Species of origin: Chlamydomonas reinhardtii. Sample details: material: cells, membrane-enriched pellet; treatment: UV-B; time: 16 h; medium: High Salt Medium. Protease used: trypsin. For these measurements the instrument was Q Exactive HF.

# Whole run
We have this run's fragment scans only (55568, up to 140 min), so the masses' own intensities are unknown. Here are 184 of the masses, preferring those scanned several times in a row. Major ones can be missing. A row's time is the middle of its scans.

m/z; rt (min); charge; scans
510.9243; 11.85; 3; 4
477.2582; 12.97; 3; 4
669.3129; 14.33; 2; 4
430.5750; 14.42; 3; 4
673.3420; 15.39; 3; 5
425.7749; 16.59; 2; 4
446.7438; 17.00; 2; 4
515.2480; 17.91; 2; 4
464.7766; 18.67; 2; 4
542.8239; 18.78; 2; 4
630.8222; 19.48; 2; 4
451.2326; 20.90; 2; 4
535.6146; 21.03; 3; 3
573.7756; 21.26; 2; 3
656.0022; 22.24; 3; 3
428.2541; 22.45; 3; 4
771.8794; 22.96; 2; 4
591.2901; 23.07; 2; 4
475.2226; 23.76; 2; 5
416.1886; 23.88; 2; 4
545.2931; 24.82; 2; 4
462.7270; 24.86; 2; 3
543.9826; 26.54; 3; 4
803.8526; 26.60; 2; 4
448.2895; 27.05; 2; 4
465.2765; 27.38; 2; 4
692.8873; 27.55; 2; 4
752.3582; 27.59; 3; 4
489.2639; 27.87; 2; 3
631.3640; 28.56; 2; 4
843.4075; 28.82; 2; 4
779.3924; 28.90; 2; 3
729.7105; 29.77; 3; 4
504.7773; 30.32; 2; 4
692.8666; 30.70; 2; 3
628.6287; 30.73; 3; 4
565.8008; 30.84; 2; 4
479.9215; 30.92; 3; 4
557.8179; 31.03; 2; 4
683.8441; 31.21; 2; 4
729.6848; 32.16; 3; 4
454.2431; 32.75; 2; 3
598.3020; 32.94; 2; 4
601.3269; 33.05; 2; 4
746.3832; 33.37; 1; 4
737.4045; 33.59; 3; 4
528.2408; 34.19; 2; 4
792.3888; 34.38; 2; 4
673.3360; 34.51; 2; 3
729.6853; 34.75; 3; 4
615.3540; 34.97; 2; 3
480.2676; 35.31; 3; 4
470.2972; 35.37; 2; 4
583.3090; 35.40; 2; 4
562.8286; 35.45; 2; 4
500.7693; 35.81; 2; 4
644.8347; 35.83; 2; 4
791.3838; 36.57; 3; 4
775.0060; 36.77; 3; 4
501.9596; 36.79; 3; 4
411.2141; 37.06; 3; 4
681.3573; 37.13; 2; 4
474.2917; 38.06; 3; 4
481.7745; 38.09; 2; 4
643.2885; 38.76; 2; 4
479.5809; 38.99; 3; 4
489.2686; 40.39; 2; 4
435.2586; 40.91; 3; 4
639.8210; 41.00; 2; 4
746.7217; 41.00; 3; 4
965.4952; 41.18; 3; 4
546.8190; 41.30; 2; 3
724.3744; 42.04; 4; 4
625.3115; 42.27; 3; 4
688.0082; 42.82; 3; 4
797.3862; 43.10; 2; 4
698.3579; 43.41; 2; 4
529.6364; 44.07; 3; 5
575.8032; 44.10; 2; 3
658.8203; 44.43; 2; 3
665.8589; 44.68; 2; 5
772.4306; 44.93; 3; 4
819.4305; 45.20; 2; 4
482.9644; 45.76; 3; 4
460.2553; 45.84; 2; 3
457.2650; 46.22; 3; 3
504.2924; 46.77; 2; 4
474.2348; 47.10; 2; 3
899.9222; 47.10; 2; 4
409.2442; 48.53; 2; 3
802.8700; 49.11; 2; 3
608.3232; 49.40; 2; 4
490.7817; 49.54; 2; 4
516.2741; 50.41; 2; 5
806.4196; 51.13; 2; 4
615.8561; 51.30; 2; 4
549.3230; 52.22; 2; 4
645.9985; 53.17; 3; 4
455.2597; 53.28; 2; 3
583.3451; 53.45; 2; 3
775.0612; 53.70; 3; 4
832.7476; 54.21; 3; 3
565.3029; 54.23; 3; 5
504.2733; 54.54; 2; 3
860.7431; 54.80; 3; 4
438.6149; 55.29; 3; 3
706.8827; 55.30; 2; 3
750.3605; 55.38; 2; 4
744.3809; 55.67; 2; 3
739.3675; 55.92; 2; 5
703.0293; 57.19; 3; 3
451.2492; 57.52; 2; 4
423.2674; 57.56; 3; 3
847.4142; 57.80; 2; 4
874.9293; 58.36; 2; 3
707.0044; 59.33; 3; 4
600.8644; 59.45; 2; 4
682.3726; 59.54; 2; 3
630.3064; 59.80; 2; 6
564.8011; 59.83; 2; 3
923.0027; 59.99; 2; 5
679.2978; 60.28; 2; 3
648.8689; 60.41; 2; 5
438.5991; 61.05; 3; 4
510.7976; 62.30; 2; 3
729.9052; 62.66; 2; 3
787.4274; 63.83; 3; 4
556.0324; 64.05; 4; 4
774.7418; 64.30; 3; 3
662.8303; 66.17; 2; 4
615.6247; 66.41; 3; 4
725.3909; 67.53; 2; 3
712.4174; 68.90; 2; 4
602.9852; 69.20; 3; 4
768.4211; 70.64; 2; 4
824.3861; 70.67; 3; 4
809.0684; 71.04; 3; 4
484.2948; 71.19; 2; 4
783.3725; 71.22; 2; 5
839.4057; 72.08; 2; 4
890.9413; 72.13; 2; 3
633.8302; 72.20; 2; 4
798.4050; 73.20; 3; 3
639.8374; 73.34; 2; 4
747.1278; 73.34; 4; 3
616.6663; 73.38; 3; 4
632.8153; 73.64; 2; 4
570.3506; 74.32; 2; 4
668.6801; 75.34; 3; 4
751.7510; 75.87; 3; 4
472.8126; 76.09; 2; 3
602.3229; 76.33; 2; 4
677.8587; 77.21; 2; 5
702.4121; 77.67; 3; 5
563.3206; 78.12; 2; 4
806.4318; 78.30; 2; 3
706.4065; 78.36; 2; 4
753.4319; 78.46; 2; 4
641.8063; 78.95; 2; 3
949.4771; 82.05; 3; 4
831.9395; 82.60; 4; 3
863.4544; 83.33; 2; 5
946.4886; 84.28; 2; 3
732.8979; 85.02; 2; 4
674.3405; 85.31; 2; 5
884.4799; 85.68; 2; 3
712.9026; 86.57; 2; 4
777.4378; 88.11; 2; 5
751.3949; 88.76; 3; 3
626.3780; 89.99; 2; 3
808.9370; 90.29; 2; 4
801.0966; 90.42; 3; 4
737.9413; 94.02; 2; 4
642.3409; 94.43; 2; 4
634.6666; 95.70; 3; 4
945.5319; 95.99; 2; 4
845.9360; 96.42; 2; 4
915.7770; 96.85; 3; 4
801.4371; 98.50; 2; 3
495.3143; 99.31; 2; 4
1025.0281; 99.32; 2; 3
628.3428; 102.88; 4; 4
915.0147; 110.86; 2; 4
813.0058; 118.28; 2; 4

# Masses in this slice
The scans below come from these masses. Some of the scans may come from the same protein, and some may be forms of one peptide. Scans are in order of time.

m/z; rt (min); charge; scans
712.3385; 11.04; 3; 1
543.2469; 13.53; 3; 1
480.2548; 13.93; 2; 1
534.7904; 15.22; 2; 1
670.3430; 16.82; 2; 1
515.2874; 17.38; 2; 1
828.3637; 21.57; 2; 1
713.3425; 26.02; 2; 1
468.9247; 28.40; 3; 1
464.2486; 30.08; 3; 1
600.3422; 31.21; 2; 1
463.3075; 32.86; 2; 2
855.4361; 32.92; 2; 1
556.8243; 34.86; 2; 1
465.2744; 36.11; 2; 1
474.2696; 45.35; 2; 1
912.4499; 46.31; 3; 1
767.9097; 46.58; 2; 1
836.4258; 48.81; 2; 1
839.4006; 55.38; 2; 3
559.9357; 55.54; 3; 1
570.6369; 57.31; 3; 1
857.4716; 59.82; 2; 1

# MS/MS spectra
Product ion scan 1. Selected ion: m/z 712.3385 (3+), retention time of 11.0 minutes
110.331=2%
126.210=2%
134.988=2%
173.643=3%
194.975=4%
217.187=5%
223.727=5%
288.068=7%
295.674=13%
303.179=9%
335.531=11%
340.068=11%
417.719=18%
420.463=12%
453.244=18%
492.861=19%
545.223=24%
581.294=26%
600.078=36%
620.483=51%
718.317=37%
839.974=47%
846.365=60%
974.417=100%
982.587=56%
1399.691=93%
Matched peaks:
- 303.179: y2 +QR
- 718.317: y7
- 846.365: y9 +GA
- 974.417: y11 +GA
- 295.674: b6++
- 417.719: b8++ +PM[+15.9949]
- 453.244: b9++ +A
- 581.294: b13++
- 1399.691: b17-H2O
Best hit: ARAPPPPM[+15.9949]AGAGAGAGAAGGDDQR
Chance of being right: 0.90
From: Transmembrane protein (CHLRE_14g614000v5, A8JAP2)

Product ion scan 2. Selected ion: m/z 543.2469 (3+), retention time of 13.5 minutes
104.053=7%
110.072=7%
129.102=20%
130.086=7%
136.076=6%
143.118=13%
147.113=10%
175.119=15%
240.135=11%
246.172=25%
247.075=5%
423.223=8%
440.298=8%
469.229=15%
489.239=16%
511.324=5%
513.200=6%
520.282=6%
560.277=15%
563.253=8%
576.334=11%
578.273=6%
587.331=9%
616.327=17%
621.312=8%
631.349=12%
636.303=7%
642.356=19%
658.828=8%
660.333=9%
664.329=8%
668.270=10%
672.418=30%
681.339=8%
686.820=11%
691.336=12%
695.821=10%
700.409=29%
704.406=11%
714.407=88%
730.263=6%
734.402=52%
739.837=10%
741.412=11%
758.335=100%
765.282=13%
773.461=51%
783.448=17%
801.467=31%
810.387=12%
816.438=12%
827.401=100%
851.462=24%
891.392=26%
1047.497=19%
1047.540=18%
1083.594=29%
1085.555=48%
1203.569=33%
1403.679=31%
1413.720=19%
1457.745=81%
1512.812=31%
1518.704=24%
Matched peaks:
- 147.113: y1 +K
- 714.407: y6
- 851.462: y7 +H
- 691.336: y12++
- 247.075: b2 +MD
- 129.102: y1-H2O
- 130.086: y1-NH3
- 739.837: y13-H2O++
- 104.053: Imm-M
- 110.072: Imm-H
Best hit: MDGTENEHPEIEVK
Chance of being right: 0.90
From: Protein disulfide-isomerase (PDI, O48949)

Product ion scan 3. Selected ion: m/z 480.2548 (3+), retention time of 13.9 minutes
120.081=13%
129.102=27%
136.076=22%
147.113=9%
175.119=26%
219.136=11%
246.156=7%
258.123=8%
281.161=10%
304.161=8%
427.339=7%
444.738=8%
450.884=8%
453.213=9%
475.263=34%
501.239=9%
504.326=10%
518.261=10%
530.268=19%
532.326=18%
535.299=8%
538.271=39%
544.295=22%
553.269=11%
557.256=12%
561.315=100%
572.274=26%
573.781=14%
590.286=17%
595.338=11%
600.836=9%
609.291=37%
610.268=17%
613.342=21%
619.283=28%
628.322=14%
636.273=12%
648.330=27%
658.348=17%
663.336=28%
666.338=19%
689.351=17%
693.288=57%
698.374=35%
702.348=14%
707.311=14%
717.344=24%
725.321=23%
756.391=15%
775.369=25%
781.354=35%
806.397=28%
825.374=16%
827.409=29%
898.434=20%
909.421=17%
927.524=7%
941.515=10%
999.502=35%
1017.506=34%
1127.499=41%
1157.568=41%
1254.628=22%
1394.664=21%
Matched peaks:
- 175.119: y1 +R
- 246.156: y2 +A
- 561.315: y5 +PFA
- 281.161: y5++
- 698.374: y6 +H
- 827.409: y7 +E
- 999.502: y9 +TA
- 1157.568: y11 +GT
- 1254.628: y12 +P
- 663.336: y13++ +A
- 557.256: int(PGTTAE)
- 120.081: Imm-F
Best hit: LAPGTTAEHPFAAR
Chance of being right: 0.99
From: Antiviral helicase (CHLRE_11g482483v5, A0A2K3D8T8)

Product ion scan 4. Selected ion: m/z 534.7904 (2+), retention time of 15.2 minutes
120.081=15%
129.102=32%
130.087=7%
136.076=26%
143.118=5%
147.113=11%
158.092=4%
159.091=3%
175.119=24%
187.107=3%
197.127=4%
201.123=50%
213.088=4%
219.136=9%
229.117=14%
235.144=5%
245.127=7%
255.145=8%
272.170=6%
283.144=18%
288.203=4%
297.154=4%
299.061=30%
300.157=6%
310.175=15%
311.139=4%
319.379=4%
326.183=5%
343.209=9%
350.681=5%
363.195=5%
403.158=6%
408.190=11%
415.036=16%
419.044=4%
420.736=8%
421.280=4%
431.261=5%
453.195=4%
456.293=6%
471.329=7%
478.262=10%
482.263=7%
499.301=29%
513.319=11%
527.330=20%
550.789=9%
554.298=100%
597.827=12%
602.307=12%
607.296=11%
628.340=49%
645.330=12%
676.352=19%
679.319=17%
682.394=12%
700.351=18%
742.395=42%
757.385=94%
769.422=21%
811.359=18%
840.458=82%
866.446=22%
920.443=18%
Matched peaks:
- 147.113: y1 +K
- 310.175: y2 +Y
- 554.298: y4 +PF
- 682.394: y5 +K
- 769.422: y6 +S
- 840.458: y7 +A
- 420.736: y7++
- 229.117: b2 +DL
- 300.157: b3 +A
- 129.102: y1-H2O
- 130.087: y1-NH3
- 201.123: a2
- 408.190: int(PFY)
- 120.081: Imm-F
- 136.076: Imm-Y
Best hit: DLASKPFYK
Chance of being right: 0.99
From: Nucleoside diphosphate kinase (CHLRE_07g325734v5, A0A2K3DJF1)

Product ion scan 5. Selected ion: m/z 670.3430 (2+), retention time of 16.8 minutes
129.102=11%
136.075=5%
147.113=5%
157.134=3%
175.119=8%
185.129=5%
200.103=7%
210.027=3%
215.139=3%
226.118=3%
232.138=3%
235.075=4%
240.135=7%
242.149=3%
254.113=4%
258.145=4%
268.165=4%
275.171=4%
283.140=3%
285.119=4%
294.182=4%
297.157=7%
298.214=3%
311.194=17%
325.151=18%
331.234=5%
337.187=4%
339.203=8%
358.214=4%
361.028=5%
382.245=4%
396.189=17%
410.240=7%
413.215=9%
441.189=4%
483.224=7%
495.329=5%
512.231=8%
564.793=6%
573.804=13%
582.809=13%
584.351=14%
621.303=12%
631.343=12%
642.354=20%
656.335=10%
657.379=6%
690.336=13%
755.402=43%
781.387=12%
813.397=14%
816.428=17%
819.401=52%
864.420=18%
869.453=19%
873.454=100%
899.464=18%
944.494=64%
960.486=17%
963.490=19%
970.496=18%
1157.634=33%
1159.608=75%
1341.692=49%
Matched peaks:
- 175.119: y1 +R
- 232.138: y2 +G
- 631.343: y7
- 816.428: y10 +GGA
- 873.454: y11 +G
- 944.494: y12 +A
- 254.113: b3 +[-17.0265]-QAA
- 325.151: b4 +A
- 396.189: b5 +A
- 226.118: a3
- 297.157: a4
- 200.103: int(AAG)
- 240.135: int(GLS-H2O)
- 242.149: int(AGL)
- 258.145: int(GLS)
Best hit: [-17.0265]-QAAAAAGGGAAAGLSGR
Chance of being right: 0.90
From: RING-type domain-containing protein (CHLRE_10g422050v5, A0A2K3D986)

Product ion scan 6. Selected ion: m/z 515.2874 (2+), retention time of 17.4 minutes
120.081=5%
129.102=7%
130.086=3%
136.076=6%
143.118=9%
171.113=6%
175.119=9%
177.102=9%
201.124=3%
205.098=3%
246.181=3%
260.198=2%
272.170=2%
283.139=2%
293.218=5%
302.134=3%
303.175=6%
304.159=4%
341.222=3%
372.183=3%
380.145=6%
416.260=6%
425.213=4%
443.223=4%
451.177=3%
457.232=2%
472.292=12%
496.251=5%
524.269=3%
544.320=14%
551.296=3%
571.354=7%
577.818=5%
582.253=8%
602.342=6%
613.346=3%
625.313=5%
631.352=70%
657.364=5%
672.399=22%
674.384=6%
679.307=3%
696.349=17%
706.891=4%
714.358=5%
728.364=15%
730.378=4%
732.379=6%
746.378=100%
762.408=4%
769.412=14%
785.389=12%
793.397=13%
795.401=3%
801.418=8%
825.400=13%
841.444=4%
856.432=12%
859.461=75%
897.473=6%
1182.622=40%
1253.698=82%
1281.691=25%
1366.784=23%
Matched peaks:
- 175.119: y1 +R
- 303.175: y3 +AG
- 416.260: y4 +L
- 544.320: y6 +GA
- 631.352: y7 +S
- 746.378: y8 +D
- 859.461: y9 +I
- 171.113: b2 +AV
- 613.346: y7-H2O
- 728.364: y8-H2O
- 841.444: y9-H2O
- 143.118: a2
Best hit: AVIDSGALAGR
Chance of being right: 0.99
From: FAD-binding FR-type domain-containing protein (CHLRE_01g000350v5, A0A2K3E4N1)

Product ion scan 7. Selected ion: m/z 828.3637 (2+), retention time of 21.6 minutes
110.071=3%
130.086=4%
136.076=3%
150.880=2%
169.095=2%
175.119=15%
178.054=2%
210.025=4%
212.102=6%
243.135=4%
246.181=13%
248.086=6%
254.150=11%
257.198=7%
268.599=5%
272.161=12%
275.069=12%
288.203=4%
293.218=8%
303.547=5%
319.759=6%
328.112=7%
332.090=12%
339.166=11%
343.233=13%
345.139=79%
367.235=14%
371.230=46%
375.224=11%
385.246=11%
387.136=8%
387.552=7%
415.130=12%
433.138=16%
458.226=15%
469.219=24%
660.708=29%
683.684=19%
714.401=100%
Matched peaks:
- 246.181: y2 +VK
- 375.224: y3 +E
- 714.401: y6 +PEI
- 275.069: b2 +[+27.9949]-MD
- 332.090: b3 +G
- 433.138: b4 +T
- 130.086: y1-NH3
- 415.130: b4-H2O
- 345.139: int(TEN)
- 110.071: Imm-H
Best hit: [+27.9949]-MDGTENEHPEIEVK
Chance of being right: 0.40
Other possibilities: another sequence or form, probability 0.60
From: Protein disulfide-isomerase (PDI, O48949), if the peptide is right

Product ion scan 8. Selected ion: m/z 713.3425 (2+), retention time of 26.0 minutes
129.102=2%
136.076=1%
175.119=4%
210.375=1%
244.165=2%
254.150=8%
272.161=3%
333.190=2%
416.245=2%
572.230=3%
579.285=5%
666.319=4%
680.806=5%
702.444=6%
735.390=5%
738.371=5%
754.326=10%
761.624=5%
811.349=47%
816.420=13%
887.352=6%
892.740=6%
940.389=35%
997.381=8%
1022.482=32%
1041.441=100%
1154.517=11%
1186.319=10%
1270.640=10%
Matched peaks:
- 175.119: y1 +R
- 333.190: y3 +GT
- 754.326: y7
- 811.349: y8 +G
- 940.389: y9 +E
- 1041.441: y10 +T
- 1154.517: y11 +I
- 272.161: b3 +GTL
- 254.150: b3-H2O
- 244.165: a3
Best hit: GTLITEGGGFC[+57.0215]GTR
Chance of being right: 0.99
From: NAD(P)-binding domain-containing protein (CHLRE_06g274650v5, A0A2K3DNJ3)

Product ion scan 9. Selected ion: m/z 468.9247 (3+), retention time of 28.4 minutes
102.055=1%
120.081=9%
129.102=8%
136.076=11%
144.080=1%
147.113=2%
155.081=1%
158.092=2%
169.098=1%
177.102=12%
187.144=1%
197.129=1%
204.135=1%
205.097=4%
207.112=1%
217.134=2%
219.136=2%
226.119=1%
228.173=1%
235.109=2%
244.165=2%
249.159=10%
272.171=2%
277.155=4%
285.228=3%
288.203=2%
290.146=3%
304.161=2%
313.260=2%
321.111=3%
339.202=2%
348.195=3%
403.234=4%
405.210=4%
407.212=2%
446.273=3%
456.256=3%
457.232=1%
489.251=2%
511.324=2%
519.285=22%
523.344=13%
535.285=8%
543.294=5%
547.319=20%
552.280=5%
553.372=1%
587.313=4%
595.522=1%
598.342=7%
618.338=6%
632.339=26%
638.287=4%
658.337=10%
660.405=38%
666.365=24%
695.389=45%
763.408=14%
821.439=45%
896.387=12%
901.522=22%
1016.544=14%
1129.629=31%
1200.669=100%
Matched peaks:
- 535.285: y5
- 632.339: y6 +P
- 901.522: y8 +RL
- 1016.544: y9 +D
- 1129.629: y10 +L
- 1200.669: y11 +A
- 205.097: b2 +GF
- 158.092: y1-NH3
- 177.102: a2
- 456.256: int(ALDR)
- 120.081: Imm-F
Best hit: GFALDRLPASTTR
Chance of being right: 0.90
From: FAD-binding FR-type domain-containing protein (CHLRE_01g000350v5, A0A2K3E4N1)

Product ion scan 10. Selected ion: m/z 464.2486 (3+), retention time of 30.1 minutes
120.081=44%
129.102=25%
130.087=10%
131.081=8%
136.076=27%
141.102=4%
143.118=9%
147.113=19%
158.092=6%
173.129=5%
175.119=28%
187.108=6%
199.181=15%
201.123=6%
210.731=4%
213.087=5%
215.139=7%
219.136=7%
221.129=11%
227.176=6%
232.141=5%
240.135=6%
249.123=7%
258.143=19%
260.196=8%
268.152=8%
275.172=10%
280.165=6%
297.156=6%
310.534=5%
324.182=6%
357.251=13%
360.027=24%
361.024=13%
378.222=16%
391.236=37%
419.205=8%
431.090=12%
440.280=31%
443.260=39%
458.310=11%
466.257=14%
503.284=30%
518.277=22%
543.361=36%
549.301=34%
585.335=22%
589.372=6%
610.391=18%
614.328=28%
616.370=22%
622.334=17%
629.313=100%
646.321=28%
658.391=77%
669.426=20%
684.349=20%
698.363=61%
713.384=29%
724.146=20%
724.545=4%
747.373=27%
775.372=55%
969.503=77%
Matched peaks:
- 147.113: y1 +K
- 275.172: y2 +Q
- 503.284: y4 +LD
- 616.370: y5 +L
- 622.334: y10++
- 419.205: b3 +FDR
- 518.277: b4 +V
- 646.321: b5 +Q
- 775.372: b6 +E
- 129.102: y1-H2O
- 130.087: y1-NH3
- 258.143: y2-NH3
- 629.313: b5-NH3
- 120.081: Imm-F
Best hit: FDRVQELLDQK
Chance of being right: 0.99
From: Glycerol-3-phosphate acyltransferase, chloroplastic (CHLRE_02g143000v5, A0A2K3E3Z9)

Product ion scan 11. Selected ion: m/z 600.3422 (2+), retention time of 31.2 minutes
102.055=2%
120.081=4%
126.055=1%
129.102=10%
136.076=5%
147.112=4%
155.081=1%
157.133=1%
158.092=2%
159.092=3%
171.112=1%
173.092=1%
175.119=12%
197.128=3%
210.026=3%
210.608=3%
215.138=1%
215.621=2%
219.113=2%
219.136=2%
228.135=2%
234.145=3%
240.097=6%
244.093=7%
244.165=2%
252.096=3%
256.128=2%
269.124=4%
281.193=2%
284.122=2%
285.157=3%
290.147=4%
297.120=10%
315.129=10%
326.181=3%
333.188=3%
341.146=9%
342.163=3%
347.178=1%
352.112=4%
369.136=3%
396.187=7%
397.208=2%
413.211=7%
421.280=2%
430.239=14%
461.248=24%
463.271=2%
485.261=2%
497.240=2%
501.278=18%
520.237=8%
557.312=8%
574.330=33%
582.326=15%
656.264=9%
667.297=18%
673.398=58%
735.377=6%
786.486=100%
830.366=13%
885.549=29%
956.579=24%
Matched peaks:
- 175.119: y1 +R
- 333.188: y3 +TG
- 461.248: y5 +GA
- 574.330: y6 +L
- 673.398: y7 +V
- 786.486: y8 +L
- 885.549: y9 +V
- 956.579: y10 +A
- 244.093: b2 +EN
- 315.129: b3 +A
- 158.092: y1-NH3
- 297.120: b3-H2O
- 396.187: b4-H2O
- 102.055: a1
- 155.081: int(AT-H2O)
- 171.112: int(AV)
- 173.092: int(AT)
- 285.157: int(NAV)
Best hit: ENAVLVLGATGR
Chance of being right: 0.99
From: NAD(P)-binding domain-containing protein (CHLRE_06g274650v5, A0A2K3DNJ3)

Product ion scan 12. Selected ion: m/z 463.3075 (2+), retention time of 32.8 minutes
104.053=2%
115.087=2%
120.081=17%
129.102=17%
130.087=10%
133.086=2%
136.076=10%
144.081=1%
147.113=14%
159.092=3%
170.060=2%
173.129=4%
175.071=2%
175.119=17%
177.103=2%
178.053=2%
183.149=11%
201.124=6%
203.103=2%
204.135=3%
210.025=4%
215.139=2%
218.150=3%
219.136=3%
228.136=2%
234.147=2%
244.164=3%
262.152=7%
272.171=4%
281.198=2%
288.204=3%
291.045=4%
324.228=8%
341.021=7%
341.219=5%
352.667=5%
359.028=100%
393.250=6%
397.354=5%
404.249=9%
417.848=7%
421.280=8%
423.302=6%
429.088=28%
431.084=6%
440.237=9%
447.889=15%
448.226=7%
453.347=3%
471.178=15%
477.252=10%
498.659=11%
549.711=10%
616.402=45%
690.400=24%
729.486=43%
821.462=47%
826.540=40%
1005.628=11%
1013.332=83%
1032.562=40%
Matched peaks:
- 147.113: y1 +K
- 234.147: y2 +S
- 404.249: y4 +VA
- 616.402: y6 +LV
- 729.486: y7 +L
- 826.540: y8 +P
- 129.102: y1-H2O
- 130.087: y1-NH3
- 324.228: int(PLL)
Best hit: VPLLVVASK
Chance of being right: 0.99
From: CRM domain-containing protein (CHLRE_14g630301v5, A0A2K3CYN2)

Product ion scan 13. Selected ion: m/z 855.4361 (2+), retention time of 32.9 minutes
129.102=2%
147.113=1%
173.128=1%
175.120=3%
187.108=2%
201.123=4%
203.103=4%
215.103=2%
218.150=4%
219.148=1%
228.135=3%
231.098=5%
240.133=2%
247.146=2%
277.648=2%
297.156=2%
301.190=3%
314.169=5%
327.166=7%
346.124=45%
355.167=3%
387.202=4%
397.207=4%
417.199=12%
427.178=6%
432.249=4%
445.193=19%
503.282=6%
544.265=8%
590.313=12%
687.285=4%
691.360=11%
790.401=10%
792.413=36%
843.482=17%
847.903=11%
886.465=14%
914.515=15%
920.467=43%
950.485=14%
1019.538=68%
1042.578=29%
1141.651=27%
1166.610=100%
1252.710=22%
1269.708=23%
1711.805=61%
Matched peaks:
- 147.113: y1 +K
- 218.150: y2 +A
- 432.249: y4 +DV
- 503.282: y5 +A
- 590.313: y6 +S
- 691.360: y7 +T
- 792.413: y8 +T
- 920.467: y9 +Q
- 1019.538: y10 +V
- 1166.610: y11 +F
- 231.098: b2 +TE
- 346.124: b3 +D
- 445.193: b4 +V
- 544.265: b5 +V
- 790.401: b7 +FV
- 129.102: y1-H2O
- 201.123: y2-NH3
- 427.178: b4-H2O
- 203.103: a2
- 417.199: a4
- 187.108: int(DV-CO)
- 215.103: int(DV)
- 219.148: int(VF-CO)
- 228.135: int(VQ)
- 247.146: int(VF)
- 314.169: int(DVV)
Best hit: TEDVVFVQTTSADVAK
Chance of being right: 0.99
From: Protein disulfide-isomerase (PDI, O48949)

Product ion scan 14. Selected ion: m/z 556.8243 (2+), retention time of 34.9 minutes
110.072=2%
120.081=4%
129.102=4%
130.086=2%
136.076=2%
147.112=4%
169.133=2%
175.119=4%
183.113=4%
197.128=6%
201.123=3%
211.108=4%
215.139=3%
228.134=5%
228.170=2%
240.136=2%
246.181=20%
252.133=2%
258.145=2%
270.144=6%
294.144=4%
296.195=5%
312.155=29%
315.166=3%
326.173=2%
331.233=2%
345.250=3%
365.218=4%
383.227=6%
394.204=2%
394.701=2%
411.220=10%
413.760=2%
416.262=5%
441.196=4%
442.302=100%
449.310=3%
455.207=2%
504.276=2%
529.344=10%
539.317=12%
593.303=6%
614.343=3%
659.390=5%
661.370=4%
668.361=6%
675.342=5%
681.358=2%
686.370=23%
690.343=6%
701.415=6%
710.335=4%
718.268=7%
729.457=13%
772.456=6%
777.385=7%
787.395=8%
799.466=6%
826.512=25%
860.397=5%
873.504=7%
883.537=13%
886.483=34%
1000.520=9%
Matched peaks:
- 175.119: y1 +R
- 416.262: y4 +AAV
- 529.344: y5 +L
- 729.457: y7 +SL
- 826.512: y8 +P
- 413.760: y8++
- 883.537: y9 +G
Best hit: AGTGPSLLAAVR
Chance of being right: 0.90
From: Uncharacterized protein (CHLRE_10g432400v5, A0A2K3D9Y3)

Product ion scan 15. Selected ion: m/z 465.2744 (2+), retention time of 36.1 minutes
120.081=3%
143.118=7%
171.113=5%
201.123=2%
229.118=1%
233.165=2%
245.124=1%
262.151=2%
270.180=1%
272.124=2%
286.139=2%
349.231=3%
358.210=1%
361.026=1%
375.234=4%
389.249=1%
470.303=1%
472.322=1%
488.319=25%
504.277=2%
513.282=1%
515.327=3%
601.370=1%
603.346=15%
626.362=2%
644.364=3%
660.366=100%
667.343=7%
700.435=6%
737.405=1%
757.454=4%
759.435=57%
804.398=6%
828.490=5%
Matched peaks:
- 262.151: y2 +SR
- 375.234: y3 +I
- 488.319: y4 +I
- 603.346: y5 +D
- 660.366: y6 +G
- 759.435: y7 +V
- 171.113: b2 +GL
- 270.180: b3 +V
- 245.124: y2-NH3
- 358.210: y3-NH3
- 470.303: y4-H2O
- 143.118: a2
- 201.123: int(IS)
- 229.118: int(DI)
- 272.124: int(VGD)
- 286.139: int(GDI)
Best hit: GLVGDIISR
Chance of being right: 0.99
From: Nucleoside diphosphate kinase (CHLRE_07g325734v5, A0A2K3DJF1)

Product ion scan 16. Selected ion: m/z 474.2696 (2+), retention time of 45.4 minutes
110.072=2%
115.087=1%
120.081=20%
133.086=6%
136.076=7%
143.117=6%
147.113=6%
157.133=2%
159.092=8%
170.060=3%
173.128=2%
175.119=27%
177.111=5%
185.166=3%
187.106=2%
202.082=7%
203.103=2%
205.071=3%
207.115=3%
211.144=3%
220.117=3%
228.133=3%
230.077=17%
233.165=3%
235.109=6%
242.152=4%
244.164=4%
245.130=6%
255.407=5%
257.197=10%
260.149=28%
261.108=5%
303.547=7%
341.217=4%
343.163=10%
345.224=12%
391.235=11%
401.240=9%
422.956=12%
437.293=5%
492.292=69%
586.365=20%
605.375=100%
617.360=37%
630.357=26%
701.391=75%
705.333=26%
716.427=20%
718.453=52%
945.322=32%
Matched peaks:
- 175.119: y1 +R
- 345.224: y3 +AV
- 492.292: y4 +F
- 605.375: y5 +L
- 718.453: y6 +L
- 230.077: b2 +ND
- 343.163: b3 +L
- 202.082: a2
- 120.081: Imm-F
Best hit: NDLLFAVR
Chance of being right: 0.99
From: SM/Sec1-family protein (CHLRE_07g333950v5, A0A2K3DK28)

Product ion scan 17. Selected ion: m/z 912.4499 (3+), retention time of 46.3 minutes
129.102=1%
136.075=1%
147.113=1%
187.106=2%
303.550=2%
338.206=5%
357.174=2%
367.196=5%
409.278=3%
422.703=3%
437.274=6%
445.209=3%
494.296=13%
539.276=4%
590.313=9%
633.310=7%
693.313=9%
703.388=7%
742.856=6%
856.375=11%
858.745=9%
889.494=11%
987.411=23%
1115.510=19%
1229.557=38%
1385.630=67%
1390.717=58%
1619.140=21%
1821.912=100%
Matched peaks:
- 147.113: y1 +K
- 590.313: y6
- 703.388: y7 +I
- 889.494: y9 +SV
- 1390.717: y14
- 445.209: b8++
- 129.102: y1-H2O
Best hit: LRGESM[+15.9949]QAAADAQPSSMVSVIGLDSAK
Chance of being right: 0.60
Other possibilities: another sequence or form, probability 0.40
From: Malonyl-CoA:ACP transacylase (MAT) domain-containing protein (CHLRE_14g621650v5, A0A2K3CY26), if the peptide is right

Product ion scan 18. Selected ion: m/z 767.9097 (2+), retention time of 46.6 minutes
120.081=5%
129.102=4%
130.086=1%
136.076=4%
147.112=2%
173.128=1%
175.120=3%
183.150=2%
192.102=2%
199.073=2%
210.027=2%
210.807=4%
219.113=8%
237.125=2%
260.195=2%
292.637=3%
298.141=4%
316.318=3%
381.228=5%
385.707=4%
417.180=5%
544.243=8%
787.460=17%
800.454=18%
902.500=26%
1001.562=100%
Matched peaks:
- 147.112: y1 +K
- 260.195: y2 +L
- 787.460: y8
- 902.500: y9 +D
- 1001.562: y10 +V
- 219.113: b2 +FA
- 129.102: y1-H2O
- 130.086: y1-NH3
- 417.180: b4-H2O
- 120.081: Imm-F
Best hit: FAESVVDGTAQAVLK
Chance of being right: 0.90
From: Protein disulfide-isomerase (PDI, O48949)

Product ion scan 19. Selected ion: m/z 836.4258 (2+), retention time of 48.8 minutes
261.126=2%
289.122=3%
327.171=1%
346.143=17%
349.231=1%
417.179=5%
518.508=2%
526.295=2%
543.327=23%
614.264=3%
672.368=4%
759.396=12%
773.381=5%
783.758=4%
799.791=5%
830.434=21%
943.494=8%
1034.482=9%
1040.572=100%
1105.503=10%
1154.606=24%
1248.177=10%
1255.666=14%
Matched peaks:
- 543.327: y5
- 672.368: y6 +E
- 759.396: y7 +S
- 830.434: y8 +A
- 1040.572: y10 +PL
- 1154.606: y11 +N
- 1255.666: y12 +T
- 289.122: b2 +[+27.9949]-M[+15.9949]I
- 346.143: b3 +G
- 417.179: b4 +A
- 526.295: y5-NH3
- 614.264: b6-H2O
- 261.126: a2
Best hit: [+27.9949]-M[+15.9949]IGATNPLASEPGTIR
Chance of being right: 0.85
Other possibilities: another sequence or form, probability 0.15
From: Nucleoside diphosphate kinase (CHLRE_07g325734v5, A0A2K3DJF1)

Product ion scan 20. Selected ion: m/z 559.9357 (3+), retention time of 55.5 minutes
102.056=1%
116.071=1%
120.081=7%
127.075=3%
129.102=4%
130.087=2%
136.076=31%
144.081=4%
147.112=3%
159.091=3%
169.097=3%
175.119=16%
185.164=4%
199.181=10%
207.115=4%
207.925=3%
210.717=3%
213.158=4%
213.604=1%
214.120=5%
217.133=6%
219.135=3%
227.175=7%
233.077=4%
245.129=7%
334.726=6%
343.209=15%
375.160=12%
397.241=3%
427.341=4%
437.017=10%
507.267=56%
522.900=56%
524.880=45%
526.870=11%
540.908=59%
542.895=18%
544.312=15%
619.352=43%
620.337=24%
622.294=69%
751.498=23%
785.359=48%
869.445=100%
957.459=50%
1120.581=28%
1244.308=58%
Matched peaks:
- 175.119: y1 +R
- 507.267: y4 +FGQ
- 622.294: y5 +D
- 785.359: y6 +Y
- 227.175: b2 +LI
- 199.181: a2
- 102.056: Imm-E
- 120.081: Imm-F
- 136.076: Imm-Y
Best hit: LIEPYNYYDFGQR
Chance of being right: 0.90
From: Glycerol-3-phosphate acyltransferase, chloroplastic (CHLRE_02g143000v5, A0A2K3E3Z9)

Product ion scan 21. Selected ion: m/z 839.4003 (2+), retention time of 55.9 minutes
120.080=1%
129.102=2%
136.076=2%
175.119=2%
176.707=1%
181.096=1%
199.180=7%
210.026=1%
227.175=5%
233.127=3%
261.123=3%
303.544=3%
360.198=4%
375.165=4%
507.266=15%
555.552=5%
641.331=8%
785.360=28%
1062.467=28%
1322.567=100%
The same neutral mass as scan 20, at another charge and at about the same time. The peaks in common include scan 20's b2, y1, y4 and y6.
Matched peaks:
- 175.119: y1 +R
- 360.198: y3 +GQ
- 507.266: y4 +F
- 785.360: y6 +YD
- 1062.467: y8 +NY
- 1322.567: y10 +PY
- 227.175: b2 +LI
- 199.180: a2
- 233.127: int(PY-CO)
- 261.123: int(PY)
- 375.165: int(PYN)
- 120.080: Imm-F
- 136.076: Imm-Y
Best hit: LIEPYNYYDFGQR
Chance of being right: 0.99
From: Glycerol-3-phosphate acyltransferase, chloroplastic (CHLRE_02g143000v5, A0A2K3E3Z9)

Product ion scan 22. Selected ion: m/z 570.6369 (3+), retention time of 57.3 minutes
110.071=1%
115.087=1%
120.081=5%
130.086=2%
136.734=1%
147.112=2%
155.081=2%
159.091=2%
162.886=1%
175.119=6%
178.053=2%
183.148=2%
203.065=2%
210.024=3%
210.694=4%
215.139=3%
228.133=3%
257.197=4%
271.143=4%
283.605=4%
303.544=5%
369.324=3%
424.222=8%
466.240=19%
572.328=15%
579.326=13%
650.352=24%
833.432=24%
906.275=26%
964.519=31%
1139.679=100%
Matched peaks:
- 175.119: y1 +R
- 466.240: y4 +GYA
- 579.326: y5 +L
- 650.352: y6 +A
- 964.519: y10
- 120.081: Imm-F
Best hit: FAASQAVAAGSVALGYAR
Chance of being right: 0.90
From: Uncharacterized protein (CHLRE_10g444800v5, A8IHW6)

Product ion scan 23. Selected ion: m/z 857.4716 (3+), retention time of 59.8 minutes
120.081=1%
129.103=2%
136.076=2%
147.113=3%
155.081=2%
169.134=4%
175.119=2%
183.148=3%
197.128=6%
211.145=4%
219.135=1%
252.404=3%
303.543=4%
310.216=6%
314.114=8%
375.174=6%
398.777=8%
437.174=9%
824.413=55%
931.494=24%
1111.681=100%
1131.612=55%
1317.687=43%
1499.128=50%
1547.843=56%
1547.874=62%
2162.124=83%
Matched peaks:
- 175.119: y1 +R
- 1111.681: y10
- 931.494: y17++
- 2162.124: y20 +SNV
- 211.145: b2 +IP
- 310.216: b3 +V
- 183.148: a2
- 169.134: int(PV-CO)
- 197.128: int(PV)
Best hit: IPVVSNVDAQPHSDPAVIKDILSR
Chance of being right: 0.90
From: Malonyl-CoA:ACP transacylase (MAT) domain-containing protein (CHLRE_14g621650v5, A0A2K3CY26)

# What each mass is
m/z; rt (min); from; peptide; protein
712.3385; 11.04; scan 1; ARAPPPPM[+15.9949]AGAGAGAGAAGGDDQR; Transmembrane protein (A8JAP2)
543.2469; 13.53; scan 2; MDGTENEHPEIEVK; PDI
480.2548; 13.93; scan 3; LAPGTTAEHPFAAR; Antiviral helicase (A0A2K3D8T8)
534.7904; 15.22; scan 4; DLASKPFYK; Nucleoside diphosphate kinase (A0A2K3DJF1)
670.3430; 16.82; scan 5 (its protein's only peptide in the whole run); [-17.0265]-QAAAAAGGGAAAGLSGR; RING-type domain-containing protein (A0A2K3D986) (rests on one peptide)
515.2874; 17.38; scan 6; AVIDSGALAGR; FAD-binding FR-type domain-containing protein (A0A2K3E4N1)
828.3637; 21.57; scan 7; [+27.9949]-MDGTENEHPEIEVK (only a guess); PDI, if the peptide is right
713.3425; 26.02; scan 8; GTLITEGGGFC[+57.0215]GTR; NAD(P)-binding domain-containing protein (A0A2K3DNJ3)
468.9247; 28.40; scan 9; GFALDRLPASTTR; FAD-binding FR-type domain-containing protein (A0A2K3E4N1)
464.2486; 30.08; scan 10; FDRVQELLDQK; Glycerol-3-phosphate acyltransferase, chloroplastic (A0A2K3E3Z9)
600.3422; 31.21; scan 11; ENAVLVLGATGR; NAD(P)-binding domain-containing protein (A0A2K3DNJ3)
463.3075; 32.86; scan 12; VPLLVVASK; CRM domain-containing protein (A0A2K3CYN2)
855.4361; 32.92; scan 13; TEDVVFVQTTSADVAK; PDI
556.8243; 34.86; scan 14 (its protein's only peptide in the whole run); AGTGPSLLAAVR; Uncharacterized protein (A0A2K3D9Y3) (rests on one peptide)
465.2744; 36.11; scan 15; GLVGDIISR; Nucleoside diphosphate kinase (A0A2K3DJF1)
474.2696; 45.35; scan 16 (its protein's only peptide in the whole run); NDLLFAVR; SM/Sec1-family protein (A0A2K3DK28) (rests on one peptide)
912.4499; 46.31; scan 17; LRGESM[+15.9949]QAAADAQPSSMVSVIGLDSAK (uncertain); Malonyl-CoA:ACP transacylase (MAT) domain-containing protein (A0A2K3CY26), if the peptide is right
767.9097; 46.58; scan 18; FAESVVDGTAQAVLK; PDI
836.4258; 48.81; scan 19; [+27.9949]-M[+15.9949]IGATNPLASEPGTIR; Nucleoside diphosphate kinase (A0A2K3DJF1)
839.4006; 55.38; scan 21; LIEPYNYYDFGQR; Glycerol-3-phosphate acyltransferase, chloroplastic (A0A2K3E3Z9)
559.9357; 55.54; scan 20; LIEPYNYYDFGQR; Glycerol-3-phosphate acyltransferase, chloroplastic (A0A2K3E3Z9)
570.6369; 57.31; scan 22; FAASQAVAAGSVALGYAR; Uncharacterized protein (A8IHW6)
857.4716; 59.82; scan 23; IPVVSNVDAQPHSDPAVIKDILSR; Malonyl-CoA:ACP transacylase (MAT) domain-containing protein (A0A2K3CY26)

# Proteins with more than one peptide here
- Scans 2, 13 and 18: 3 peptides of Protein disulfide-isomerase (PDI, O48949). These scans cover residues 202-217, 368-382 and 451-464 of its 532 residues. Scan 7 may belong here too.
- Scans 4, 15 and 19: 3 peptides of Nucleoside diphosphate kinase (CHLRE_07g325734v5, A0A2K3DJF1). These scans cover residues 30-38, 65-73 and 101-116 of its 162 residues.
- Scans 6 and 9: 2 peptides of FAD-binding FR-type domain-containing protein (CHLRE_01g000350v5, A0A2K3E4N1). These scans cover residues 287-299 and 315-325 of its 419 residues.
- Scans 8 and 11: 2 peptides of NAD(P)-binding domain-containing protein (CHLRE_06g274650v5, A0A2K3DNJ3). These scans cover residues 104-115 and 295-308 of its 646 residues.
- Scans 10, 20 and 21: 2 peptides of Glycerol-3-phosphate acyltransferase, chloroplastic (CHLRE_02g143000v5, A0A2K3E3Z9). These scans cover residues 131-143 and 162-172 of its 410 residues.